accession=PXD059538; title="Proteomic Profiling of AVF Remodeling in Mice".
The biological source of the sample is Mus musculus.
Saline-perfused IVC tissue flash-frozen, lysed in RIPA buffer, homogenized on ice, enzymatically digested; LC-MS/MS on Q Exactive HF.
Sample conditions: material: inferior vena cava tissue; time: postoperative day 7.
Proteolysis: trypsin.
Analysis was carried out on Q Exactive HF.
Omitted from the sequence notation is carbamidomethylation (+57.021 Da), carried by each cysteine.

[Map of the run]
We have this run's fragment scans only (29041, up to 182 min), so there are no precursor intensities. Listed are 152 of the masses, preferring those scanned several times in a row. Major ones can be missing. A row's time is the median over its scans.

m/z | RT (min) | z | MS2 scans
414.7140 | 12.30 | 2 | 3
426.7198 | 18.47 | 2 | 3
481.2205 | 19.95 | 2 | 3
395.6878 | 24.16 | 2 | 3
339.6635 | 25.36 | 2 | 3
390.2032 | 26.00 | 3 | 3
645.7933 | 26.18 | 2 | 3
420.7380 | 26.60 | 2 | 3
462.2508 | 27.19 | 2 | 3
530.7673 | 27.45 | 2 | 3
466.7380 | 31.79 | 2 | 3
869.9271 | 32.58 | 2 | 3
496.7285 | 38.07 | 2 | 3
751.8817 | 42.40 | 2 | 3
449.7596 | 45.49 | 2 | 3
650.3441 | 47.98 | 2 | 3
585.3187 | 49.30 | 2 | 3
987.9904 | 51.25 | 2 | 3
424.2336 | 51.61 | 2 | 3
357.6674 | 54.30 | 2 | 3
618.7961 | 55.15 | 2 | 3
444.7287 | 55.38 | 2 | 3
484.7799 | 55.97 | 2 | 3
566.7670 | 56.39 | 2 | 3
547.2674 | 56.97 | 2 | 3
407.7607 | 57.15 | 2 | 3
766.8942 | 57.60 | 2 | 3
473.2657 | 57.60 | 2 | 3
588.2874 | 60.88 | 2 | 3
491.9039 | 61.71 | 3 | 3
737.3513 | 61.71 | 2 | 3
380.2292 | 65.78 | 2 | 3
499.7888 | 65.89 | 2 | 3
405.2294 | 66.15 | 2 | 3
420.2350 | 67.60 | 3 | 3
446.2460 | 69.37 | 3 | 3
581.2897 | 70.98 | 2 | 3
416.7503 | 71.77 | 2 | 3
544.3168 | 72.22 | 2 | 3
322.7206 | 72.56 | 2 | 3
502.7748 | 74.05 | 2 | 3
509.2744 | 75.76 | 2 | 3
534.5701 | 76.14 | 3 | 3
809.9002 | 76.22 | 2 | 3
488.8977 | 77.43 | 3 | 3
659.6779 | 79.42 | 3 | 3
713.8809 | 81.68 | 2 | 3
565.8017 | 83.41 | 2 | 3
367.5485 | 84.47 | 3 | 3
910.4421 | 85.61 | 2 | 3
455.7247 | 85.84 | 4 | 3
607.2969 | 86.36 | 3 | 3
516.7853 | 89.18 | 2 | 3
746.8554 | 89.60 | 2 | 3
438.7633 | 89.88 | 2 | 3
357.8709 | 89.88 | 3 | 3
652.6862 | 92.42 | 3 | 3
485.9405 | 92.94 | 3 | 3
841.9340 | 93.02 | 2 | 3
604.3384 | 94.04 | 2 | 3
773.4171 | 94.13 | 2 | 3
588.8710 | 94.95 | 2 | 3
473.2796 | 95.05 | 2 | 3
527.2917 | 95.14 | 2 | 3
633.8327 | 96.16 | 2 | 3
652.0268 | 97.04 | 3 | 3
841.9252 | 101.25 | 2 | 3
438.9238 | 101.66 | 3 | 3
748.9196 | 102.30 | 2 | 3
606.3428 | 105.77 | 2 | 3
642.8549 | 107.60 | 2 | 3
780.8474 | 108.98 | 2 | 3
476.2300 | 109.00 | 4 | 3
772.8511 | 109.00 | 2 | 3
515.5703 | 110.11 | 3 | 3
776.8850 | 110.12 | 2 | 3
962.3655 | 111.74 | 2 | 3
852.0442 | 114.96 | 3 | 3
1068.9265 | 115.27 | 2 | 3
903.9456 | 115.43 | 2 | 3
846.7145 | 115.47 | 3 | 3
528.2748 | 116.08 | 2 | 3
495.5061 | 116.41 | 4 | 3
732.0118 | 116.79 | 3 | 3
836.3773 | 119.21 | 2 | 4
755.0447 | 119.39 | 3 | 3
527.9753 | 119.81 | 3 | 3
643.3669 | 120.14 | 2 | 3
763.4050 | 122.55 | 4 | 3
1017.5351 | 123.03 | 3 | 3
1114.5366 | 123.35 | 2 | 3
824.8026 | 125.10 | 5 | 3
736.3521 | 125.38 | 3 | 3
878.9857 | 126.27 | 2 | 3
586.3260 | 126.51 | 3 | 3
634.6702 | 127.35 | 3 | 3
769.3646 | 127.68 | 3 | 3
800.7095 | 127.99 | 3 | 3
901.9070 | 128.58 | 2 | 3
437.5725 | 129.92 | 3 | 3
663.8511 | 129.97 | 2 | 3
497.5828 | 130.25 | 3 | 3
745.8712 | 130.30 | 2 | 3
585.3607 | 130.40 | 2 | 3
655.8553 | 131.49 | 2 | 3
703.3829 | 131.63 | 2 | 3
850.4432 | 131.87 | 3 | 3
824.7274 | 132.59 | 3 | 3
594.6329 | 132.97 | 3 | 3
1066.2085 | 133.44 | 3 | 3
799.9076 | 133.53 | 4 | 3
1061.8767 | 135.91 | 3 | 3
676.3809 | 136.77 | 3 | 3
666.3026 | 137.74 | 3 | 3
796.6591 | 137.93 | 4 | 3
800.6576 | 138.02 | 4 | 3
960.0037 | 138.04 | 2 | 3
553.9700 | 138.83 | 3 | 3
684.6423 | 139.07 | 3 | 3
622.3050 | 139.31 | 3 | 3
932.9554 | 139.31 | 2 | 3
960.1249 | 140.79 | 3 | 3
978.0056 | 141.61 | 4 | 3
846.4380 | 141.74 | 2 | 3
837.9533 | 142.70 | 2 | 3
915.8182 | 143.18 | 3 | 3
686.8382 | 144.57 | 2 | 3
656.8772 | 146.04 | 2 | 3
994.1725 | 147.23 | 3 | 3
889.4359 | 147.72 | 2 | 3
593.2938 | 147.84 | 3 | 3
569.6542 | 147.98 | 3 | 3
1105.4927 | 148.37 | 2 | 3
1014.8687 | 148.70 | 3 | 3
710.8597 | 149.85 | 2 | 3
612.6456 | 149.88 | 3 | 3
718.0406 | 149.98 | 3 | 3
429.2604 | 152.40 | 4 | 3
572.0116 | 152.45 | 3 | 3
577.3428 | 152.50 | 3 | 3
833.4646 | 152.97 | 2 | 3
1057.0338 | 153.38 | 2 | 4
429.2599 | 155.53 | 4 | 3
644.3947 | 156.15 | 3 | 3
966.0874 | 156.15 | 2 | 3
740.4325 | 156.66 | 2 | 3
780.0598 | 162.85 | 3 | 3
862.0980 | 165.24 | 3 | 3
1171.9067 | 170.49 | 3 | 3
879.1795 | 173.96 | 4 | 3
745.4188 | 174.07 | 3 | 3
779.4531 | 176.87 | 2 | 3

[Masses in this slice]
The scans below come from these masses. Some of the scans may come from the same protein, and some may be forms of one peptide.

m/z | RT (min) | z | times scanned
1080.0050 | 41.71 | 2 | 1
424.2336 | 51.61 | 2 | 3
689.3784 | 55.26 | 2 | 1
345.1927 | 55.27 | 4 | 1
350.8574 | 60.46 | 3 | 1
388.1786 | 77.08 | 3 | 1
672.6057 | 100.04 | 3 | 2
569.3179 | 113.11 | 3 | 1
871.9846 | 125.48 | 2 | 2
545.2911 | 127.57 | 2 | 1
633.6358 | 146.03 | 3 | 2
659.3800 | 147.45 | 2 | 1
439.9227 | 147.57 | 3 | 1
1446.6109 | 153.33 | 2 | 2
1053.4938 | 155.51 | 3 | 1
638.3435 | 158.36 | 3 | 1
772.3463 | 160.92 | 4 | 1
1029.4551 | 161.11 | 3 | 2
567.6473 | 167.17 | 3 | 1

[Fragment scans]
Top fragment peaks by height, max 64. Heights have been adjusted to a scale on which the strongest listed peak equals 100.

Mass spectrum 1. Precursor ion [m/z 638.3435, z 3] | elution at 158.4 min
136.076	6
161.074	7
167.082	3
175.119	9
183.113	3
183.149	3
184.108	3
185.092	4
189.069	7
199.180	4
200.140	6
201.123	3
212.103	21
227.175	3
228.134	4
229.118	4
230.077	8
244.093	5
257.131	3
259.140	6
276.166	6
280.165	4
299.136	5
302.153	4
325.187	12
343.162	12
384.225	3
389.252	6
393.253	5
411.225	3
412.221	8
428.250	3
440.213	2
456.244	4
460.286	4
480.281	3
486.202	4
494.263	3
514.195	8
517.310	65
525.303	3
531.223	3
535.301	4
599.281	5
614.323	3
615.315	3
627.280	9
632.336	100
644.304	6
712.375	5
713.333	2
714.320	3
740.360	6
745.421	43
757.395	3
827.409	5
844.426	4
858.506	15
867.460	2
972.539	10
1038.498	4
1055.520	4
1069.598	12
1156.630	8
Fragment matches: 175.12 is y1 +R, 276.17 is y2 +T, 389.25 is y3 +L, 460.29 is y4 +A, 517.31 is y5 +G, 632.34 is y6 +D, 745.42 is y7 +I, 858.51 is y8 +L, 972.54 is y9 +N, 1069.60 is y10 +P, 535.30 is y10++, 1156.63 is y11 +S, 189.07 is b2 +GM, 302.15 is b3 +I, 531.22 is b5 +DN, 644.30 is b6 +L, 757.40 is b7 +L, 844.43 is b8 +S, 1055.52 is b10 +PN, 259.14 is y2-NH3, 614.32 is y6-H2O, 615.32 is y6-NH3, 514.20 is b5-NH3, 627.28 is b6-NH3, 740.36 is b7-NH3, 1038.50 is b10-NH3, 161.07 is a2, 167.08 is int. SP-H2O, 183.11 is int. LS-H2O, 184.11 is int. PN-CO, 185.09 is int. SP, 199.18 is int. LL-CO, 200.14 is int. NL-CO, 201.12 is int. LS, 212.10 is int. PN, 227.18 is int. LL, 228.13 is int. NL, 229.12 is int. ID, 230.08 is int. DN, 244.09 is int. DGA, 299.14 is int. SPN, 325.19 is int. PNL, 343.16 is int. IDN, 412.22 is int. LSPN, 428.25 is int. NLLS, 456.24 is int. IDNL
Top hit: GMIDNLLSPNLIDGALTR (very strong, 99%)
Source protein: Glia-derived nexin (Serpine2, Q07235)

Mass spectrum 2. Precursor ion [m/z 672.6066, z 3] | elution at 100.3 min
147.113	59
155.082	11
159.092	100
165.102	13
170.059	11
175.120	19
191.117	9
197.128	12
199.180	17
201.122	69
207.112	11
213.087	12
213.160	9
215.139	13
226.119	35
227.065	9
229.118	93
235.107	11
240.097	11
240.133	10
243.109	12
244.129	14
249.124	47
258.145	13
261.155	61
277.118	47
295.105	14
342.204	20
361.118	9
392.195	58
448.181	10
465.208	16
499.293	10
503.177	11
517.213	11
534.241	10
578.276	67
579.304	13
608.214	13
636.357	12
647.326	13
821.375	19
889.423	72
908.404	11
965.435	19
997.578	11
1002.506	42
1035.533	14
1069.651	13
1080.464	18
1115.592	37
Fragment matches: 147.11 is y1 +K, 261.16 is y2 +N, 392.20 is y3 +M, 578.28 is y4 +W, 821.38 is y6 +GW, 908.40 is y7 +S, 965.44 is y8 +G, 1080.46 is y9 +D, 277.12 is b2 +FE, 448.18 is b4 +GN, 608.21 is b5 +C, 244.13 is y2-NH3, 249.12 is a2, 361.12 is int. CAE, 159.09 is Imm-W
Top hit: FEGNCAEQDGSGWWMNK (very strong, 99%)
Source protein: Fibrinogen gamma chain (Fgg, Q8VCM7)

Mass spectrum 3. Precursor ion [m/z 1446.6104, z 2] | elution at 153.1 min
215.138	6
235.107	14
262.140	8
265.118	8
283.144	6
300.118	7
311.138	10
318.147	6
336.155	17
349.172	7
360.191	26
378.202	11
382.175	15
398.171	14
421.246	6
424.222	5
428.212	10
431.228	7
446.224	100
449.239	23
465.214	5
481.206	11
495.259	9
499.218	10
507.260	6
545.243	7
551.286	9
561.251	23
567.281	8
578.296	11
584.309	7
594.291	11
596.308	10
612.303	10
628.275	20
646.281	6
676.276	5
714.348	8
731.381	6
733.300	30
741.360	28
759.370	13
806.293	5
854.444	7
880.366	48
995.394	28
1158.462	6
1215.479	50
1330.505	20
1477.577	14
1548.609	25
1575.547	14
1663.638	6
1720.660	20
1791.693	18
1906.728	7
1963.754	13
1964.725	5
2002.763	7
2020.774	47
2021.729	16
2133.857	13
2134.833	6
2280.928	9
Fragment matches: 262.14 is y2 +DK, 349.17 is y3 +S, 446.22 is y4 +P, 561.25 is y5 +D, 676.28 is y6 +D, 733.30 is y7 +G, 880.37 is y8 +F, 995.39 is y9 +D, 1158.46 is y10 +Y, 1215.48 is y11 +G, 1330.51 is y12 +D, 1477.58 is y13 +F, 1548.61 is y14 +A, 1663.64 is y15 +D, 1720.66 is y16 +G, 1791.69 is y17 +A, 1906.73 is y18 +D, 1963.75 is y19 +G, 2020.77 is y20 +G, 2133.86 is y21 +I, 2280.93 is y22 +F, 215.14 is b2 +LT, 378.20 is b3 +Y, 449.24 is b4 +A, 612.30 is b5 +Y, 759.37 is b6 +F, 428.21 is y4-H2O, 2002.76 is y20-H2O, 360.19 is b3-H2O, 431.23 is b4-H2O, 594.29 is b5-H2O, 741.36 is b6-H2O, 854.44 is b7-H2O, 421.25 is a4, 584.31 is a5, 731.38 is a6, 235.11 is int. YA, 265.12 is int. TY, 283.14 is int. YF-CO, 300.12 is int. DPS, 311.14 is int. YF, 318.15 is int. TYA-H2O, 336.16 is int. TYA, 382.18 is int. AYF, 398.17 is int. YAY, 424.22 is int. YFI, 495.26 is int. AYFI, 499.22 is int. TYAY, 545.24 is int. YAYF
Top hit: LTYAYFIGGDAGDAFDGYDFGDDPSDK (very strong, 99%)
Source protein: Fibrinogen gamma chain (Fgg, Q8VCM7)

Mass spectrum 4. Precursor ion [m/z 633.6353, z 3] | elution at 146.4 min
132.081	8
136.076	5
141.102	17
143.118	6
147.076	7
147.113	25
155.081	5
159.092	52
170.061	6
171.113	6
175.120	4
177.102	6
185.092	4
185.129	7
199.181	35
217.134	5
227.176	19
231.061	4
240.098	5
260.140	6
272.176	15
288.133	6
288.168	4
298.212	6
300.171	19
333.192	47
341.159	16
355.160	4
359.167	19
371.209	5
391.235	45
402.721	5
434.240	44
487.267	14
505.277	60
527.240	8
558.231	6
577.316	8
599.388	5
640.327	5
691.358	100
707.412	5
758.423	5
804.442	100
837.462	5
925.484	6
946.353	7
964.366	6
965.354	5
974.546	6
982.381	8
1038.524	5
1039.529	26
Fragment matches: 147.11 is y1 +K, 333.19 is y2 +W, 434.24 is y3 +T, 505.28 is y4 +A, 691.36 is y5 +W, 804.44 is y6 +I, 402.72 is y6++, 974.55 is y8 +GI, 982.38 is b10, 487.27 is y4-H2O, 964.37 is b10-H2O, 965.35 is b10-NH3, 147.08 is a2, 143.12 is int. GI-CO, 171.11 is int. GI, 199.18 is int. II-CO, 227.18 is int. II, 231.06 is int. DD, 260.14 is int. TW-CO, 272.18 is int. IW-CO, 288.13 is int. TW, 300.17 is int. IW, 371.21 is int. IWA, 159.09 is Imm-W
Top hit: SSTTNGFDDGIIWATWK (very strong, 99%)
Source protein: Fibrinogen gamma chain (Fgg, Q8VCM7)

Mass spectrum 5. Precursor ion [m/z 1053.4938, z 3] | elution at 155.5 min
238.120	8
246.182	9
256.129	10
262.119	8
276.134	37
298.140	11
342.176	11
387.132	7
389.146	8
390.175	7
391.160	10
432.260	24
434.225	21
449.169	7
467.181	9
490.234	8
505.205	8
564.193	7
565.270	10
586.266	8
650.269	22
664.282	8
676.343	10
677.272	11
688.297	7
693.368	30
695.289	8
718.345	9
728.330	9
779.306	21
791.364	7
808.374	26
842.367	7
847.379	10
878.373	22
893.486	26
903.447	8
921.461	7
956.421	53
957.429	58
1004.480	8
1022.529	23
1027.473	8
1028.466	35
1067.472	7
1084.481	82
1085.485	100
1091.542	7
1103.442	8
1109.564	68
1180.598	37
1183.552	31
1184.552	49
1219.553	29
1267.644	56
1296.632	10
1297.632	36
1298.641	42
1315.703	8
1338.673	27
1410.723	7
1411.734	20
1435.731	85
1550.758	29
Fragment matches: 246.18 is y2 +VK, 432.26 is y3 +W, 693.37 is y5 +NF, 893.49 is y7 +SI, 1022.53 is y8 +E, 1109.56 is y9 +S, 1180.60 is y10 +A, 1267.64 is y11 +S, 1338.67 is y12 +A, 1435.73 is y13 +P, 1550.76 is y14 +D, 490.23 is b4, 650.27 is b5 +C, 779.31 is b6 +E, 878.37 is b7 +V, 1219.55 is b10 +QNV, 676.34 is y5-NH3, 1091.54 is y9-H2O, 1103.44 is b9-NH3, 238.12 is int. PAS-H2O, 256.13 is int. PAS, 342.18 is int. VQN, 391.16 is int. FQD, 505.21 is int. NFQD
Top hit: DVFQCEVQNVNFQDPASASESINFWVK (very strong, 99%)
Source protein: Glia-derived nexin (Serpine2, Q07235)

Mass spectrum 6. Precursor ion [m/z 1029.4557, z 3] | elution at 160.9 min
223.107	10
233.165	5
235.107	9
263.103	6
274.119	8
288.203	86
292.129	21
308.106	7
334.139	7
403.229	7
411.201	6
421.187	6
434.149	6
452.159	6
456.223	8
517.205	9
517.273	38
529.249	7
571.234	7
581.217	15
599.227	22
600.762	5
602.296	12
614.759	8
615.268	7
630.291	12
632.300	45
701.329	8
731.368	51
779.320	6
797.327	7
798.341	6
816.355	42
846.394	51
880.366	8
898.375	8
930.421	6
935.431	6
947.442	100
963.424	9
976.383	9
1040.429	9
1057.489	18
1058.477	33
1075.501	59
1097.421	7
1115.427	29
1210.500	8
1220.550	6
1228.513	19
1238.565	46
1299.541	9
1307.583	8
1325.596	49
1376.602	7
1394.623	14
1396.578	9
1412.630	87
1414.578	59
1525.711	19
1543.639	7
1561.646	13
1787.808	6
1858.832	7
Fragment matches: 288.20 is y2 +LR, 403.23 is y3 +D, 517.27 is y4 +N, 632.30 is y5 +D, 731.37 is y6 +V, 846.39 is y7 +D, 947.44 is y8 +T, 1075.50 is y9 +Q, 1238.57 is y10 +Y, 1325.60 is y11 +S, 1412.63 is y12 +S, 1525.71 is y13 +L, 1787.81 is y15 +DF, 1858.83 is y16 +A, 292.13 is b3 +FGS, 599.23 is b5 +FC, 797.33 is b7 +PT, 898.38 is b8 +T, 1115.43 is b10 +CG, 1228.51 is b11 +I, 1299.54 is b12 +A, 1414.58 is b13 +D, 1561.65 is b14 +F, 615.27 is y5-NH3, 930.42 is y8-NH3, 1057.49 is y9-H2O, 1058.48 is y9-NH3, 529.25 is y9-H2O++, 1220.55 is y10-H2O, 1307.58 is y11-H2O, 1394.62 is y12-H2O, 274.12 is b3-H2O, 421.19 is b4-H2O, 581.22 is b5-H2O, 779.32 is b7-H2O, 880.37 is b8-H2O, 1097.42 is b10-H2O, 1210.50 is b11-H2O, 1543.64 is b14-H2O, 571.23 is a5, 235.11 is int. SF, 263.10 is int. DF, 308.11 is int. FC, 334.14 is int. ADF, 452.16 is int. GSFC, 517.21 is int. PTTCG, 630.29 is int. PTTCGI
Top hit: FGSFCPTTCGIADFLSSYQTDVDNDLR (very strong, 99%)
Source protein: Fibrinogen gamma chain (Fgg, Q8VCM7)

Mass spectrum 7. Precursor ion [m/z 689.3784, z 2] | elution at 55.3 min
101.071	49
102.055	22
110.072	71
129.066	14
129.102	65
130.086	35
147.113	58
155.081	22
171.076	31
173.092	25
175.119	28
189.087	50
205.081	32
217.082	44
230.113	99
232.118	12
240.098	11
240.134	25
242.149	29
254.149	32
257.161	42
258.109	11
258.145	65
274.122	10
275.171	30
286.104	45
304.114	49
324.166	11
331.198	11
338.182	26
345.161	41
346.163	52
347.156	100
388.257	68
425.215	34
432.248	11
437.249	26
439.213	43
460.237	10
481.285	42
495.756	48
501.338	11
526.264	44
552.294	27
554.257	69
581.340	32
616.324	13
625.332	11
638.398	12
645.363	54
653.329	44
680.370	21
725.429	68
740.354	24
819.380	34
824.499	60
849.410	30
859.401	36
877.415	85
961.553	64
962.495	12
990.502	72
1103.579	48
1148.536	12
Fragment matches: 147.11 is y1 +K, 275.17 is y2 +Q, 388.26 is y3 +L, 501.34 is y4 +I, 638.40 is y5 +H, 725.43 is y6 +S, 824.50 is y7 +V, 961.55 is y8 +H, 481.29 is y8++, 581.34 is y10++ +SL, 217.08 is b2 +SE, 304.11 is b3 +S, 554.26 is b5 +LH, 653.33 is b6 +V, 740.35 is b7 +S, 877.42 is b8 +H, 439.21 is b8++, 990.50 is b9 +I, 495.76 is b9++, 1103.58 is b10 +L, 552.29 is b10++, 616.32 is b11++ +Q, 129.10 is y1-H2O, 130.09 is y1-NH3, 257.16 is y2-H2O, 258.15 is y2-NH3, 286.10 is b3-H2O, 859.40 is b8-H2O, 189.09 is a2, 526.26 is a5, 625.33 is a6, 680.37 is precursor-H2O++, 242.15 is int. LQ, 324.17 is int. HVS, 338.18 is int. SLH, 437.25 is int. SLHV, 101.07 is Imm-Q, 102.06 is Imm-E, 110.07 is Imm-H
Top hit: SESLHVSHILQK (very strong, 99%)
Source protein: Glia-derived nexin (Serpine2, Q07235)

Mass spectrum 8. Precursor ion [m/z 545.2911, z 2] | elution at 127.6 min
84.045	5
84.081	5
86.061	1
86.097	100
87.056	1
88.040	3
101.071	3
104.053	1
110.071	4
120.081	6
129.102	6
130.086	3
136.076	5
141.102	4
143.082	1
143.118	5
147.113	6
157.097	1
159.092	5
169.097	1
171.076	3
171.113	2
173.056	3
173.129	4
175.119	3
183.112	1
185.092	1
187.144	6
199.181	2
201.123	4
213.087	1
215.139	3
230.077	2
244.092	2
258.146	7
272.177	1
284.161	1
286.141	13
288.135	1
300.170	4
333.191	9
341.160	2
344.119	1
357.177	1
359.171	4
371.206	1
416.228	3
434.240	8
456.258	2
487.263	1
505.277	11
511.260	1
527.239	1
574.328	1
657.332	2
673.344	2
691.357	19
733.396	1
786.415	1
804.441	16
Against scan 4, this peptide measures about 809.32 Da lighter. Recurring here: scan 4's y1, y2, y3, y4, y5 and y6.
Fragment matches: 147.11 is y1 +K, 333.19 is y2 +W, 434.24 is y3 +T, 505.28 is y4 +A, 691.36 is y5 +W, 804.44 is y6 +I, 173.06 is b2 +DG, 286.14 is b3 +I, 129.10 is y1-H2O, 130.09 is y1-NH3, 416.23 is y3-H2O, 487.26 is y4-H2O, 673.34 is y5-H2O, 88.04 is a1, 258.15 is a3, 143.12 is int. GI-CO, 171.11 is int. GI, 272.18 is int. IW-CO, 288.14 is int. TW, 300.17 is int. IW, 341.16 is int. WAT-H2O, 359.17 is int. WAT, 371.21 is int. IWA, 84.08 is Imm-K-NH3, 86.10 is Imm-L/I, 159.09 is Imm-W
Top hit: DGIIWATWK (very strong, 99%)
Source protein: Fibrinogen gamma chain (Fgg, Q8VCM7)

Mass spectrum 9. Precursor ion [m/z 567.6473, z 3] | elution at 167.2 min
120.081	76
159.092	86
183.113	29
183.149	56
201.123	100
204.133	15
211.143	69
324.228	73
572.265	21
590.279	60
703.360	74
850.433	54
Fragment matches: 204.13 is y2 +GK, 590.28 is y5 +EQE, 703.36 is y6 +L, 850.43 is y7 +F, 572.27 is y5-H2O, 201.12 is a2, 183.15 is int. PI-CO, 211.14 is int. PI, 324.23 is int. PIL, 120.08 is Imm-F, 159.09 is Imm-W
Top hit: EVPILIWFLEQEGK (strong, 90%)
Source protein: Endothelial cell-selective adhesion molecule (Esam, Q925F2)

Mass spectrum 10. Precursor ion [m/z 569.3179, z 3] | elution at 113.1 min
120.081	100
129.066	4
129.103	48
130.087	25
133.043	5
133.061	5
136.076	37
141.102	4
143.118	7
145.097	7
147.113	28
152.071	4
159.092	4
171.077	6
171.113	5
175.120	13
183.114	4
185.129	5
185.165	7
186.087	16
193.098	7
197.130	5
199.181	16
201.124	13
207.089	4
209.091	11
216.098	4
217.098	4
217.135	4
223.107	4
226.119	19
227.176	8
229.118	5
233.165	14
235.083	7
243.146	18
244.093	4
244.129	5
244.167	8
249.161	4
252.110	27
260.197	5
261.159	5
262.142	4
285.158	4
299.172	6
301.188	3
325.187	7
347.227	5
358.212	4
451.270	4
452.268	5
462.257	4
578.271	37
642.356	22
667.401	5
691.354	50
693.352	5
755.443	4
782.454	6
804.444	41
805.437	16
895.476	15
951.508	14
Fragment matches: 244.17 is y2 +KP, 358.21 is y3 +N, 642.36 is y6 +GQV, 755.44 is y7 +L, 252.11 is b2 +HN, 578.27 is b6, 691.35 is b7 +I, 804.44 is b8 +L, 951.51 is b9 +F, 235.08 is b2-NH3, 217.10 is b4-NH3++, 285.16 is int. GQV, 299.17 is int. LGQ, 120.08 is Imm-F
Top hit: HNPTGAILFLGQVNKP (very strong, 99%)
Source protein: Glia-derived nexin (Serpine2, Q07235)

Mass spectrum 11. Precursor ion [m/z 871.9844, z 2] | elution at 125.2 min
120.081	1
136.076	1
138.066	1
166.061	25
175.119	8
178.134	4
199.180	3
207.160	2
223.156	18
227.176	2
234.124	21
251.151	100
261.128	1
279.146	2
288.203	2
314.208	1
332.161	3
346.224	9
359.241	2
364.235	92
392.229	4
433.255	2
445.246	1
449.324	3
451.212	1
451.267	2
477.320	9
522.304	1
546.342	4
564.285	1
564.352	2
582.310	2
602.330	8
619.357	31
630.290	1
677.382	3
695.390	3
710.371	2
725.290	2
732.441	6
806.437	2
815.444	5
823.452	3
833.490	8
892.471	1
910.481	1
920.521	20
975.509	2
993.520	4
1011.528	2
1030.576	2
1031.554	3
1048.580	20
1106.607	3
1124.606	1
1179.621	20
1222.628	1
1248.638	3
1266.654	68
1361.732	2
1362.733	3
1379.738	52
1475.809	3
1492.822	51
Fragment matches: 175.12 is y1 +R, 288.20 is y2 +L, 359.24 is y3 +A, 522.30 is y4 +Y, 619.36 is y5 +P, 732.44 is y6 +I, 833.49 is y7 +T, 920.52 is y8 +S, 1048.58 is y9 +Q, 1179.62 is y10 +M, 1266.65 is y11 +S, 1379.74 is y12 +I, 1492.82 is y13 +L, 815.44 is y14++ +H, 251.15 is b2 +IH, 364.24 is b3 +L, 477.32 is b4 +I, 564.35 is b5 +S, 695.39 is b6 +M, 823.45 is b7 +Q, 910.48 is b8 +S, 1011.53 is b9 +T, 1124.61 is b10 +I, 602.33 is y5-NH3, 1030.58 is y9-H2O, 1031.55 is y9-NH3, 1248.64 is y11-H2O, 1361.73 is y12-H2O, 346.22 is b3-H2O, 546.34 is b5-H2O, 677.38 is b6-H2O, 892.47 is b8-H2O, 993.52 is b9-H2O, 1106.61 is b10-H2O, 223.16 is a2, 449.32 is a4, 199.18 is int. LI-CO, 227.18 is int. LI, 314.21 is int. LIS, 332.16 is int. ISM, 445.25 is int. LISM, 451.27 is int. HLIS, 136.08 is Imm-Y, 1362.73 is y12-H2O isotope
Top hit: IHLISMQSTIPYALR (very strong, 99%)
Source protein: Fibrinogen gamma chain (Fgg, Q8VCM7)

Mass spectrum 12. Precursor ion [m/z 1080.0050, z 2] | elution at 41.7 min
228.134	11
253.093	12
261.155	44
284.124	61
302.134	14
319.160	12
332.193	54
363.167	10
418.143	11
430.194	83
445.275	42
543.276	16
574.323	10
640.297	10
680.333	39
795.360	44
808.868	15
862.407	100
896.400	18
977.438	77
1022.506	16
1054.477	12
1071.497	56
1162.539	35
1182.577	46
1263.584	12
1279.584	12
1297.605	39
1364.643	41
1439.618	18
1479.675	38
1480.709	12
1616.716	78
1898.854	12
Fragment matches: 261.16 is y2 +NK, 332.19 is y3 +A, 445.28 is y4 +I, 574.32 is y5 +E, 862.41 is y7 +CQ, 977.44 is y8 +D, 1162.54 is y10 +GK, 1263.58 is y11 +T, 1364.64 is y12 +T, 1479.68 is y13 +D, 1616.72 is y14 +H, 808.87 is y14++, 1022.51 is y18++, 302.13 is b3 +DSV, 430.19 is b4 +Q, 543.28 is b5 +I, 680.33 is b6 +H, 795.36 is b7 +D, 896.40 is b8 +T, 1054.48 is b10 +TG, 1182.58 is b11 +K, 1297.61 is b12 +D, 1898.85 is b17, 284.12 is b3-H2O, 1279.58 is b12-H2O, 640.30 is b12-H2O++, 1439.62 is b13-H2O, 1071.50 is precursor-NH3++, 228.13 is int. VQ, 253.09 is int. HD
Top hit: DSVQIHDTTGKDCQEIANK (very strong, 99%)
Source protein: Fibrinogen gamma chain (Fgg, Q8VCM7)

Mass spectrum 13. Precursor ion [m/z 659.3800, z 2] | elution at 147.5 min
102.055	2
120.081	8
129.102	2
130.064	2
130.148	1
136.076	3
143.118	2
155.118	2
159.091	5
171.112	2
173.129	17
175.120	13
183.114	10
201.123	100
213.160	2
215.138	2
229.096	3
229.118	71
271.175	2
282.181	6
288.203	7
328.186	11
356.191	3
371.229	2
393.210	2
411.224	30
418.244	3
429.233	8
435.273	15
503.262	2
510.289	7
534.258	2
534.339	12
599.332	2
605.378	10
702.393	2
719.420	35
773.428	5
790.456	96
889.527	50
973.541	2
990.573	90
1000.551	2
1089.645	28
Fragment matches: 175.12 is y1 +R, 288.20 is y2 +L, 435.27 is y3 +F, 534.34 is y4 +V, 605.38 is y5 +A, 719.42 is y6 +N, 790.46 is y7 +A, 889.53 is y8 +V, 990.57 is y9 +T, 1089.65 is y10 +V, 229.12 is b2 +DI, 328.19 is b3 +V, 429.23 is b4 +T, 271.18 is y2-NH3, 418.24 is y3-NH3, 702.39 is y6-NH3, 773.43 is y7-NH3, 973.54 is y9-NH3, 411.22 is b4-H2O, 510.29 is b5-H2O, 201.12 is a2, 143.12 is int. VA-CO, 171.11 is int. VA, 213.16 is int. IV, 356.19 is int. VANA, 371.23 is int. VTVA, 120.08 is Imm-F
Top hit: DIVTVANAVFLR (very strong, 99%)
Source protein: Glia-derived nexin (Serpine2, Q07235)

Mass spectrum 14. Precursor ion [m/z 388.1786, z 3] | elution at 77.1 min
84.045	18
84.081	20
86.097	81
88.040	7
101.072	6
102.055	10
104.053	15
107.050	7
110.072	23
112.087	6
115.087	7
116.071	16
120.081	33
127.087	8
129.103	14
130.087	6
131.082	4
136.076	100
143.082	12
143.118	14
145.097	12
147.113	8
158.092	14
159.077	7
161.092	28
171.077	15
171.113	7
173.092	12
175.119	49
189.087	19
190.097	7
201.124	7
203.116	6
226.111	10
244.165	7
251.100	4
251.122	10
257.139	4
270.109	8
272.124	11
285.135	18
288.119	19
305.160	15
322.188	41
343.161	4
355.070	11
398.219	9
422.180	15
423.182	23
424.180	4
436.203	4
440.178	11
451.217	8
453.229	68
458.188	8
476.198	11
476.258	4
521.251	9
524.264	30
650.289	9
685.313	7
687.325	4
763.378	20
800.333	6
Fragment matches: 175.12 is y1 +R, 322.19 is y2 +F, 453.23 is y3 +M, 524.26 is y4 +A, 687.33 is y5 +Y, 189.09 is b2 +TS, 476.20 is b5 +TAD, 158.09 is y1-NH3, 305.16 is y2-NH3, 436.20 is y3-NH3, 171.08 is b2-H2O, 272.12 is b3-H2O, 343.16 is b4-H2O, 458.19 is b5-H2O, 161.09 is a2, 145.10 is int. TA-CO, 173.09 is int. TA, 270.11 is int. TAD-H2O, 288.12 is int. TAD, 88.04 is Imm-D, 104.05 is Imm-M, 112.09 is Imm-R-NH3, 120.08 is Imm-F, 136.08 is Imm-Y
Top hit: TSTADYAMFR (very strong, 99%)
Source protein: Fibrinogen gamma chain (Fgg, Q8VCM7)

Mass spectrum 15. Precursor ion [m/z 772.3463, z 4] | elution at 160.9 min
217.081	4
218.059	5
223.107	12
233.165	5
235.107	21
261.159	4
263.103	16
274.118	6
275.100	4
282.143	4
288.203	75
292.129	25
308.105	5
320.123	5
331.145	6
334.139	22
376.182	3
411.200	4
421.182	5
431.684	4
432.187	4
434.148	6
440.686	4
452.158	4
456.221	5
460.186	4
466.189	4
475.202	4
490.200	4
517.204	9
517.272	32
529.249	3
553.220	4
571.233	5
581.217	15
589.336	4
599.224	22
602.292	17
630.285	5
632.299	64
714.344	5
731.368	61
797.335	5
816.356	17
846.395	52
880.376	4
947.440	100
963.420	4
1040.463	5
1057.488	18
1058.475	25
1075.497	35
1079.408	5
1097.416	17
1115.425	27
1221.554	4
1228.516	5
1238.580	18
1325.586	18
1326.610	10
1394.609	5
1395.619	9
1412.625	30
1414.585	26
The same neutral mass as scan 6, at another charge and at about the same time. Shared peaks include that scan's y4, y5, y6, y7, y8, y9, y11 and y12.
Fragment matches: 288.20 is y2 +LR, 517.27 is y4 +ND, 632.30 is y5 +D, 731.37 is y6 +V, 846.40 is y7 +D, 947.44 is y8 +T, 1075.50 is y9 +Q, 1325.59 is y11 +SY, 1412.63 is y12 +S, 292.13 is b3 +FGS, 599.22 is b5 +FC, 797.34 is b7 +PT, 1115.43 is b10 +TCG, 1228.52 is b11 +I, 1414.59 is b13 +AD, 714.34 is y6-NH3, 1057.49 is y9-H2O, 1058.48 is y9-NH3, 529.25 is y9-H2O++, 1394.61 is y12-H2O, 274.12 is b3-H2O, 421.18 is b4-H2O, 581.22 is b5-H2O, 1097.42 is b10-H2O, 571.23 is a5, 217.08 is int. TD, 218.06 is int. CG, 233.17 is int. FL-CO, 235.11 is int. SF, 261.16 is int. FL, 263.10 is int. DF, 308.11 is int. FC, 331.15 is int. CGI, 334.14 is int. ADF, 432.19 is int. TCGI, 452.16 is int. GSFC, 460.19 is int. CPTT, 466.19 is int. SSYQ, 517.20 is int. PTTCG
Top hit: FGSFCPTTCGIADFLSSYQTDVDNDLR (very strong, 98%)
Source protein: Fibrinogen gamma chain (Fgg, Q8VCM7)

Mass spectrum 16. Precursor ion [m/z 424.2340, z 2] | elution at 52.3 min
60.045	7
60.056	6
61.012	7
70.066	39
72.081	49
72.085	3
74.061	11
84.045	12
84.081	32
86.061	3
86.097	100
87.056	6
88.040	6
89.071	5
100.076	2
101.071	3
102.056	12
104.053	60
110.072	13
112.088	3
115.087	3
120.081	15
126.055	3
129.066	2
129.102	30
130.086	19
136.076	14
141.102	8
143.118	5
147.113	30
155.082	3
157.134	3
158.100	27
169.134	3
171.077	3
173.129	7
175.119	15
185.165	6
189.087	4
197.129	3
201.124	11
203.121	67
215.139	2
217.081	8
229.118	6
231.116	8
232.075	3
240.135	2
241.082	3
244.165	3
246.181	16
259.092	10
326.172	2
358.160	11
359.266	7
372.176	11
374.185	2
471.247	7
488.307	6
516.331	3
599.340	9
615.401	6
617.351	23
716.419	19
Fragment matches: 147.11 is y1 +K, 246.18 is y2 +V, 359.27 is y3 +I, 488.31 is y4 +E, 617.35 is y5 +E, 716.42 is y6 +V, 231.12 is b2 +MV, 129.10 is y1-H2O, 130.09 is y1-NH3, 599.34 is y5-H2O, 203.12 is a2, 201.12 is int. VE-CO, 229.12 is int. VE, 241.08 is int. EE-H2O, 259.09 is int. EE, 358.16 is int. VEE, 372.18 is int. EEI, 471.25 is int. VEEI, 72.08 is Imm-V, 84.05 is Imm-E-H2O, 84.08 is Imm-K-NH3, 86.10 is Imm-L/I, 102.06 is Imm-E, 104.05 is Imm-M
Top hit: MVEEIVK (very strong, 99%)
Source protein: Fibrinogen gamma chain (Fgg, Q8VCM7)

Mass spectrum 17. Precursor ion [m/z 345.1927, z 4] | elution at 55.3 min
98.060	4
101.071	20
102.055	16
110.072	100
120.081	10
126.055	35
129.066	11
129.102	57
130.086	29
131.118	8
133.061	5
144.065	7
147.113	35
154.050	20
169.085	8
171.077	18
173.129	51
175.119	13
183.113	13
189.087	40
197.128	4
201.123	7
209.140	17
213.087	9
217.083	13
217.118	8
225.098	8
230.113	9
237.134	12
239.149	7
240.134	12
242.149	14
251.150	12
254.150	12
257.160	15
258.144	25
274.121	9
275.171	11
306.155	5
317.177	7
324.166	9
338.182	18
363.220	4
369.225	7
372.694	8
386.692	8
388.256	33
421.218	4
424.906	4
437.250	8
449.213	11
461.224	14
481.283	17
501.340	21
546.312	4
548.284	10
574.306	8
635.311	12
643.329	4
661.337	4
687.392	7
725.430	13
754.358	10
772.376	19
The same neutral mass as scan 7, in a different charge state and at about the same time. Shared peaks include that scan's b2, y1, y2, y3, y4, y6 and y8++.
Fragment matches: 147.11 is y1 +K, 275.17 is y2 +Q, 388.26 is y3 +L, 501.34 is y4 +I, 725.43 is y6 +SH, 363.22 is y6++, 481.28 is y8++ +HV, 217.08 is b2 +SE, 129.10 is y1-H2O, 130.09 is y1-NH3, 257.16 is y2-H2O, 258.14 is y2-NH3, 635.31 is b6-H2O, 189.09 is a2, 306.16 is int. HVS-H2O, 324.17 is int. HVS, 338.18 is int. SLH, 437.25 is int. SLHV, 461.22 is int. HVSH, 101.07 is Imm-Q, 102.06 is Imm-E, 110.07 is Imm-H
Top hit: SESLHVSHILQK (very strong, 99%)
Source protein: Glia-derived nexin (Serpine2, Q07235)

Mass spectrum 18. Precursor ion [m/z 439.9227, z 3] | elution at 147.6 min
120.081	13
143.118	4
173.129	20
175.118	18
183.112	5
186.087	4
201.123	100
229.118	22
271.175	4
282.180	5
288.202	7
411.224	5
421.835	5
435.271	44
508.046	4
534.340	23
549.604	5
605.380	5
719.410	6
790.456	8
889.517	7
Same neutral mass as scan 13, in a different charge state and at about the same time. Recurring here: that scan's y1, y2, y3, y4, y5, y6, y7 and y8.
Fragment matches: 175.12 is y1 +R, 288.20 is y2 +L, 435.27 is y3 +F, 534.34 is y4 +V, 605.38 is y5 +A, 719.41 is y6 +N, 790.46 is y7 +A, 889.52 is y8 +V, 229.12 is b2 +DI, 271.18 is y2-NH3, 411.22 is b4-H2O, 201.12 is a2, 186.09 is int. AN, 120.08 is Imm-F
Top hit: DIVTVANAVFLR (very strong, 99%)
Source protein: Glia-derived nexin (Serpine2, Q07235)

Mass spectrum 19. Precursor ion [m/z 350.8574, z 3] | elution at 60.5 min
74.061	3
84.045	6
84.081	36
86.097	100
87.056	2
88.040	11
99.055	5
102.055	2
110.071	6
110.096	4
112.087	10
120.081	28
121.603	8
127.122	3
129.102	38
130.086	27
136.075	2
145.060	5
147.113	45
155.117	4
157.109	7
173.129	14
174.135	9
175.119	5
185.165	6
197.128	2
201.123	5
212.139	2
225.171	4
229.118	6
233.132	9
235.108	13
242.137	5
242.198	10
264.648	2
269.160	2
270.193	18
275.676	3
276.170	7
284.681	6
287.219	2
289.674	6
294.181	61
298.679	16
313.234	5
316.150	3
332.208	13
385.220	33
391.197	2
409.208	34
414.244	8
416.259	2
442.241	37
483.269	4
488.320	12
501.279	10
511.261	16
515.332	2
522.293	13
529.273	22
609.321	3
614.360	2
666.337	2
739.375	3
Fragment matches: 147.11 is y1 +K, 74.06 is y1++, 294.18 is y2 +F, 409.21 is y3 +D, 522.29 is y4 +L, 609.32 is y5 +S, 270.19 is b2 +RI, 385.22 is b3 +D, 442.24 is b4 +G, 529.27 is b5 +S, 129.10 is y1-H2O, 130.09 is y1-NH3, 276.17 is y2-H2O, 391.20 is y3-H2O, 511.26 is b5-H2O, 739.38 is b7-H2O, 242.20 is a2, 414.24 is a4, 501.28 is a5, 145.06 is int. GS, 173.13 is int. SL-CO, 201.12 is int. SL, 229.12 is int. ID, 316.15 is int. SLD, 84.08 is Imm-K-NH3, 86.10 is Imm-L/I, 88.04 is Imm-D, 112.09 is Imm-R-NH3, 120.08 is Imm-F
Top hit: RIDGSLDFK (very strong, 99%)
Source protein: Fibrinogen gamma chain (Fgg, Q8VCM7)

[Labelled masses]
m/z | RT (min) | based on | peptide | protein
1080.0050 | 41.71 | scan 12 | DSVQIHDTTGKDCQEIANK | Fgg
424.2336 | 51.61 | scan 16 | MVEEIVK | Fgg
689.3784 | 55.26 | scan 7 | SESLHVSHILQK | Serpine2
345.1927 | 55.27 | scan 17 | SESLHVSHILQK | Serpine2
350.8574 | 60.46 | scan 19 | RIDGSLDFK | Fgg
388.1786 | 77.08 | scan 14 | TSTADYAMFR | Fgg
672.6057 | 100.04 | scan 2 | FEGNCAEQDGSGWWMNK | Fgg
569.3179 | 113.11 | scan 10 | HNPTGAILFLGQVNKP | Serpine2
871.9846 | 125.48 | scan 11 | IHLISMQSTIPYALR | Fgg
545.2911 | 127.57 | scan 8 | DGIIWATWK | Fgg
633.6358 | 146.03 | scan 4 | SSTTNGFDDGIIWATWK | Fgg
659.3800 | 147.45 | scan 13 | DIVTVANAVFLR | Serpine2
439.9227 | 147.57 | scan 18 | DIVTVANAVFLR | Serpine2
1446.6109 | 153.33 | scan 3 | LTYAYFIGGDAGDAFDGYDFGDDPSDK | Fgg
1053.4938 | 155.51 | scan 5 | DVFQCEVQNVNFQDPASASESINFWVK | Serpine2
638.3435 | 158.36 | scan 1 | GMIDNLLSPNLIDGALTR | Serpine2
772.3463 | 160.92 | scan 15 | FGSFCPTTCGIADFLSSYQTDVDNDLR | Fgg
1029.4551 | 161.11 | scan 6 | FGSFCPTTCGIADFLSSYQTDVDNDLR | Fgg
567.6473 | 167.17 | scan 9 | EVPILIWFLEQEGK | Esam

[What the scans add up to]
- Scans 1, 5, 7, 10, 13, 17 and 18: 5 peptides of Glia-derived nexin (Serpine2, Q07235). These scans cover residues 106-117, 132-158, 163-180, 330-341 and 382-397 of its 397 residues.
- Scans 2, 3, 4, 6, 8, 11, 12, 14, 15, 16 and 19: 10 peptides of Fibrinogen gamma chain (Fgg, Q8VCM7). These scans cover residues 40-66, 114-120, 166-184, 222-230, 258-272, 282-291, 301-327, 347-363 and 382-398 of its 436 residues.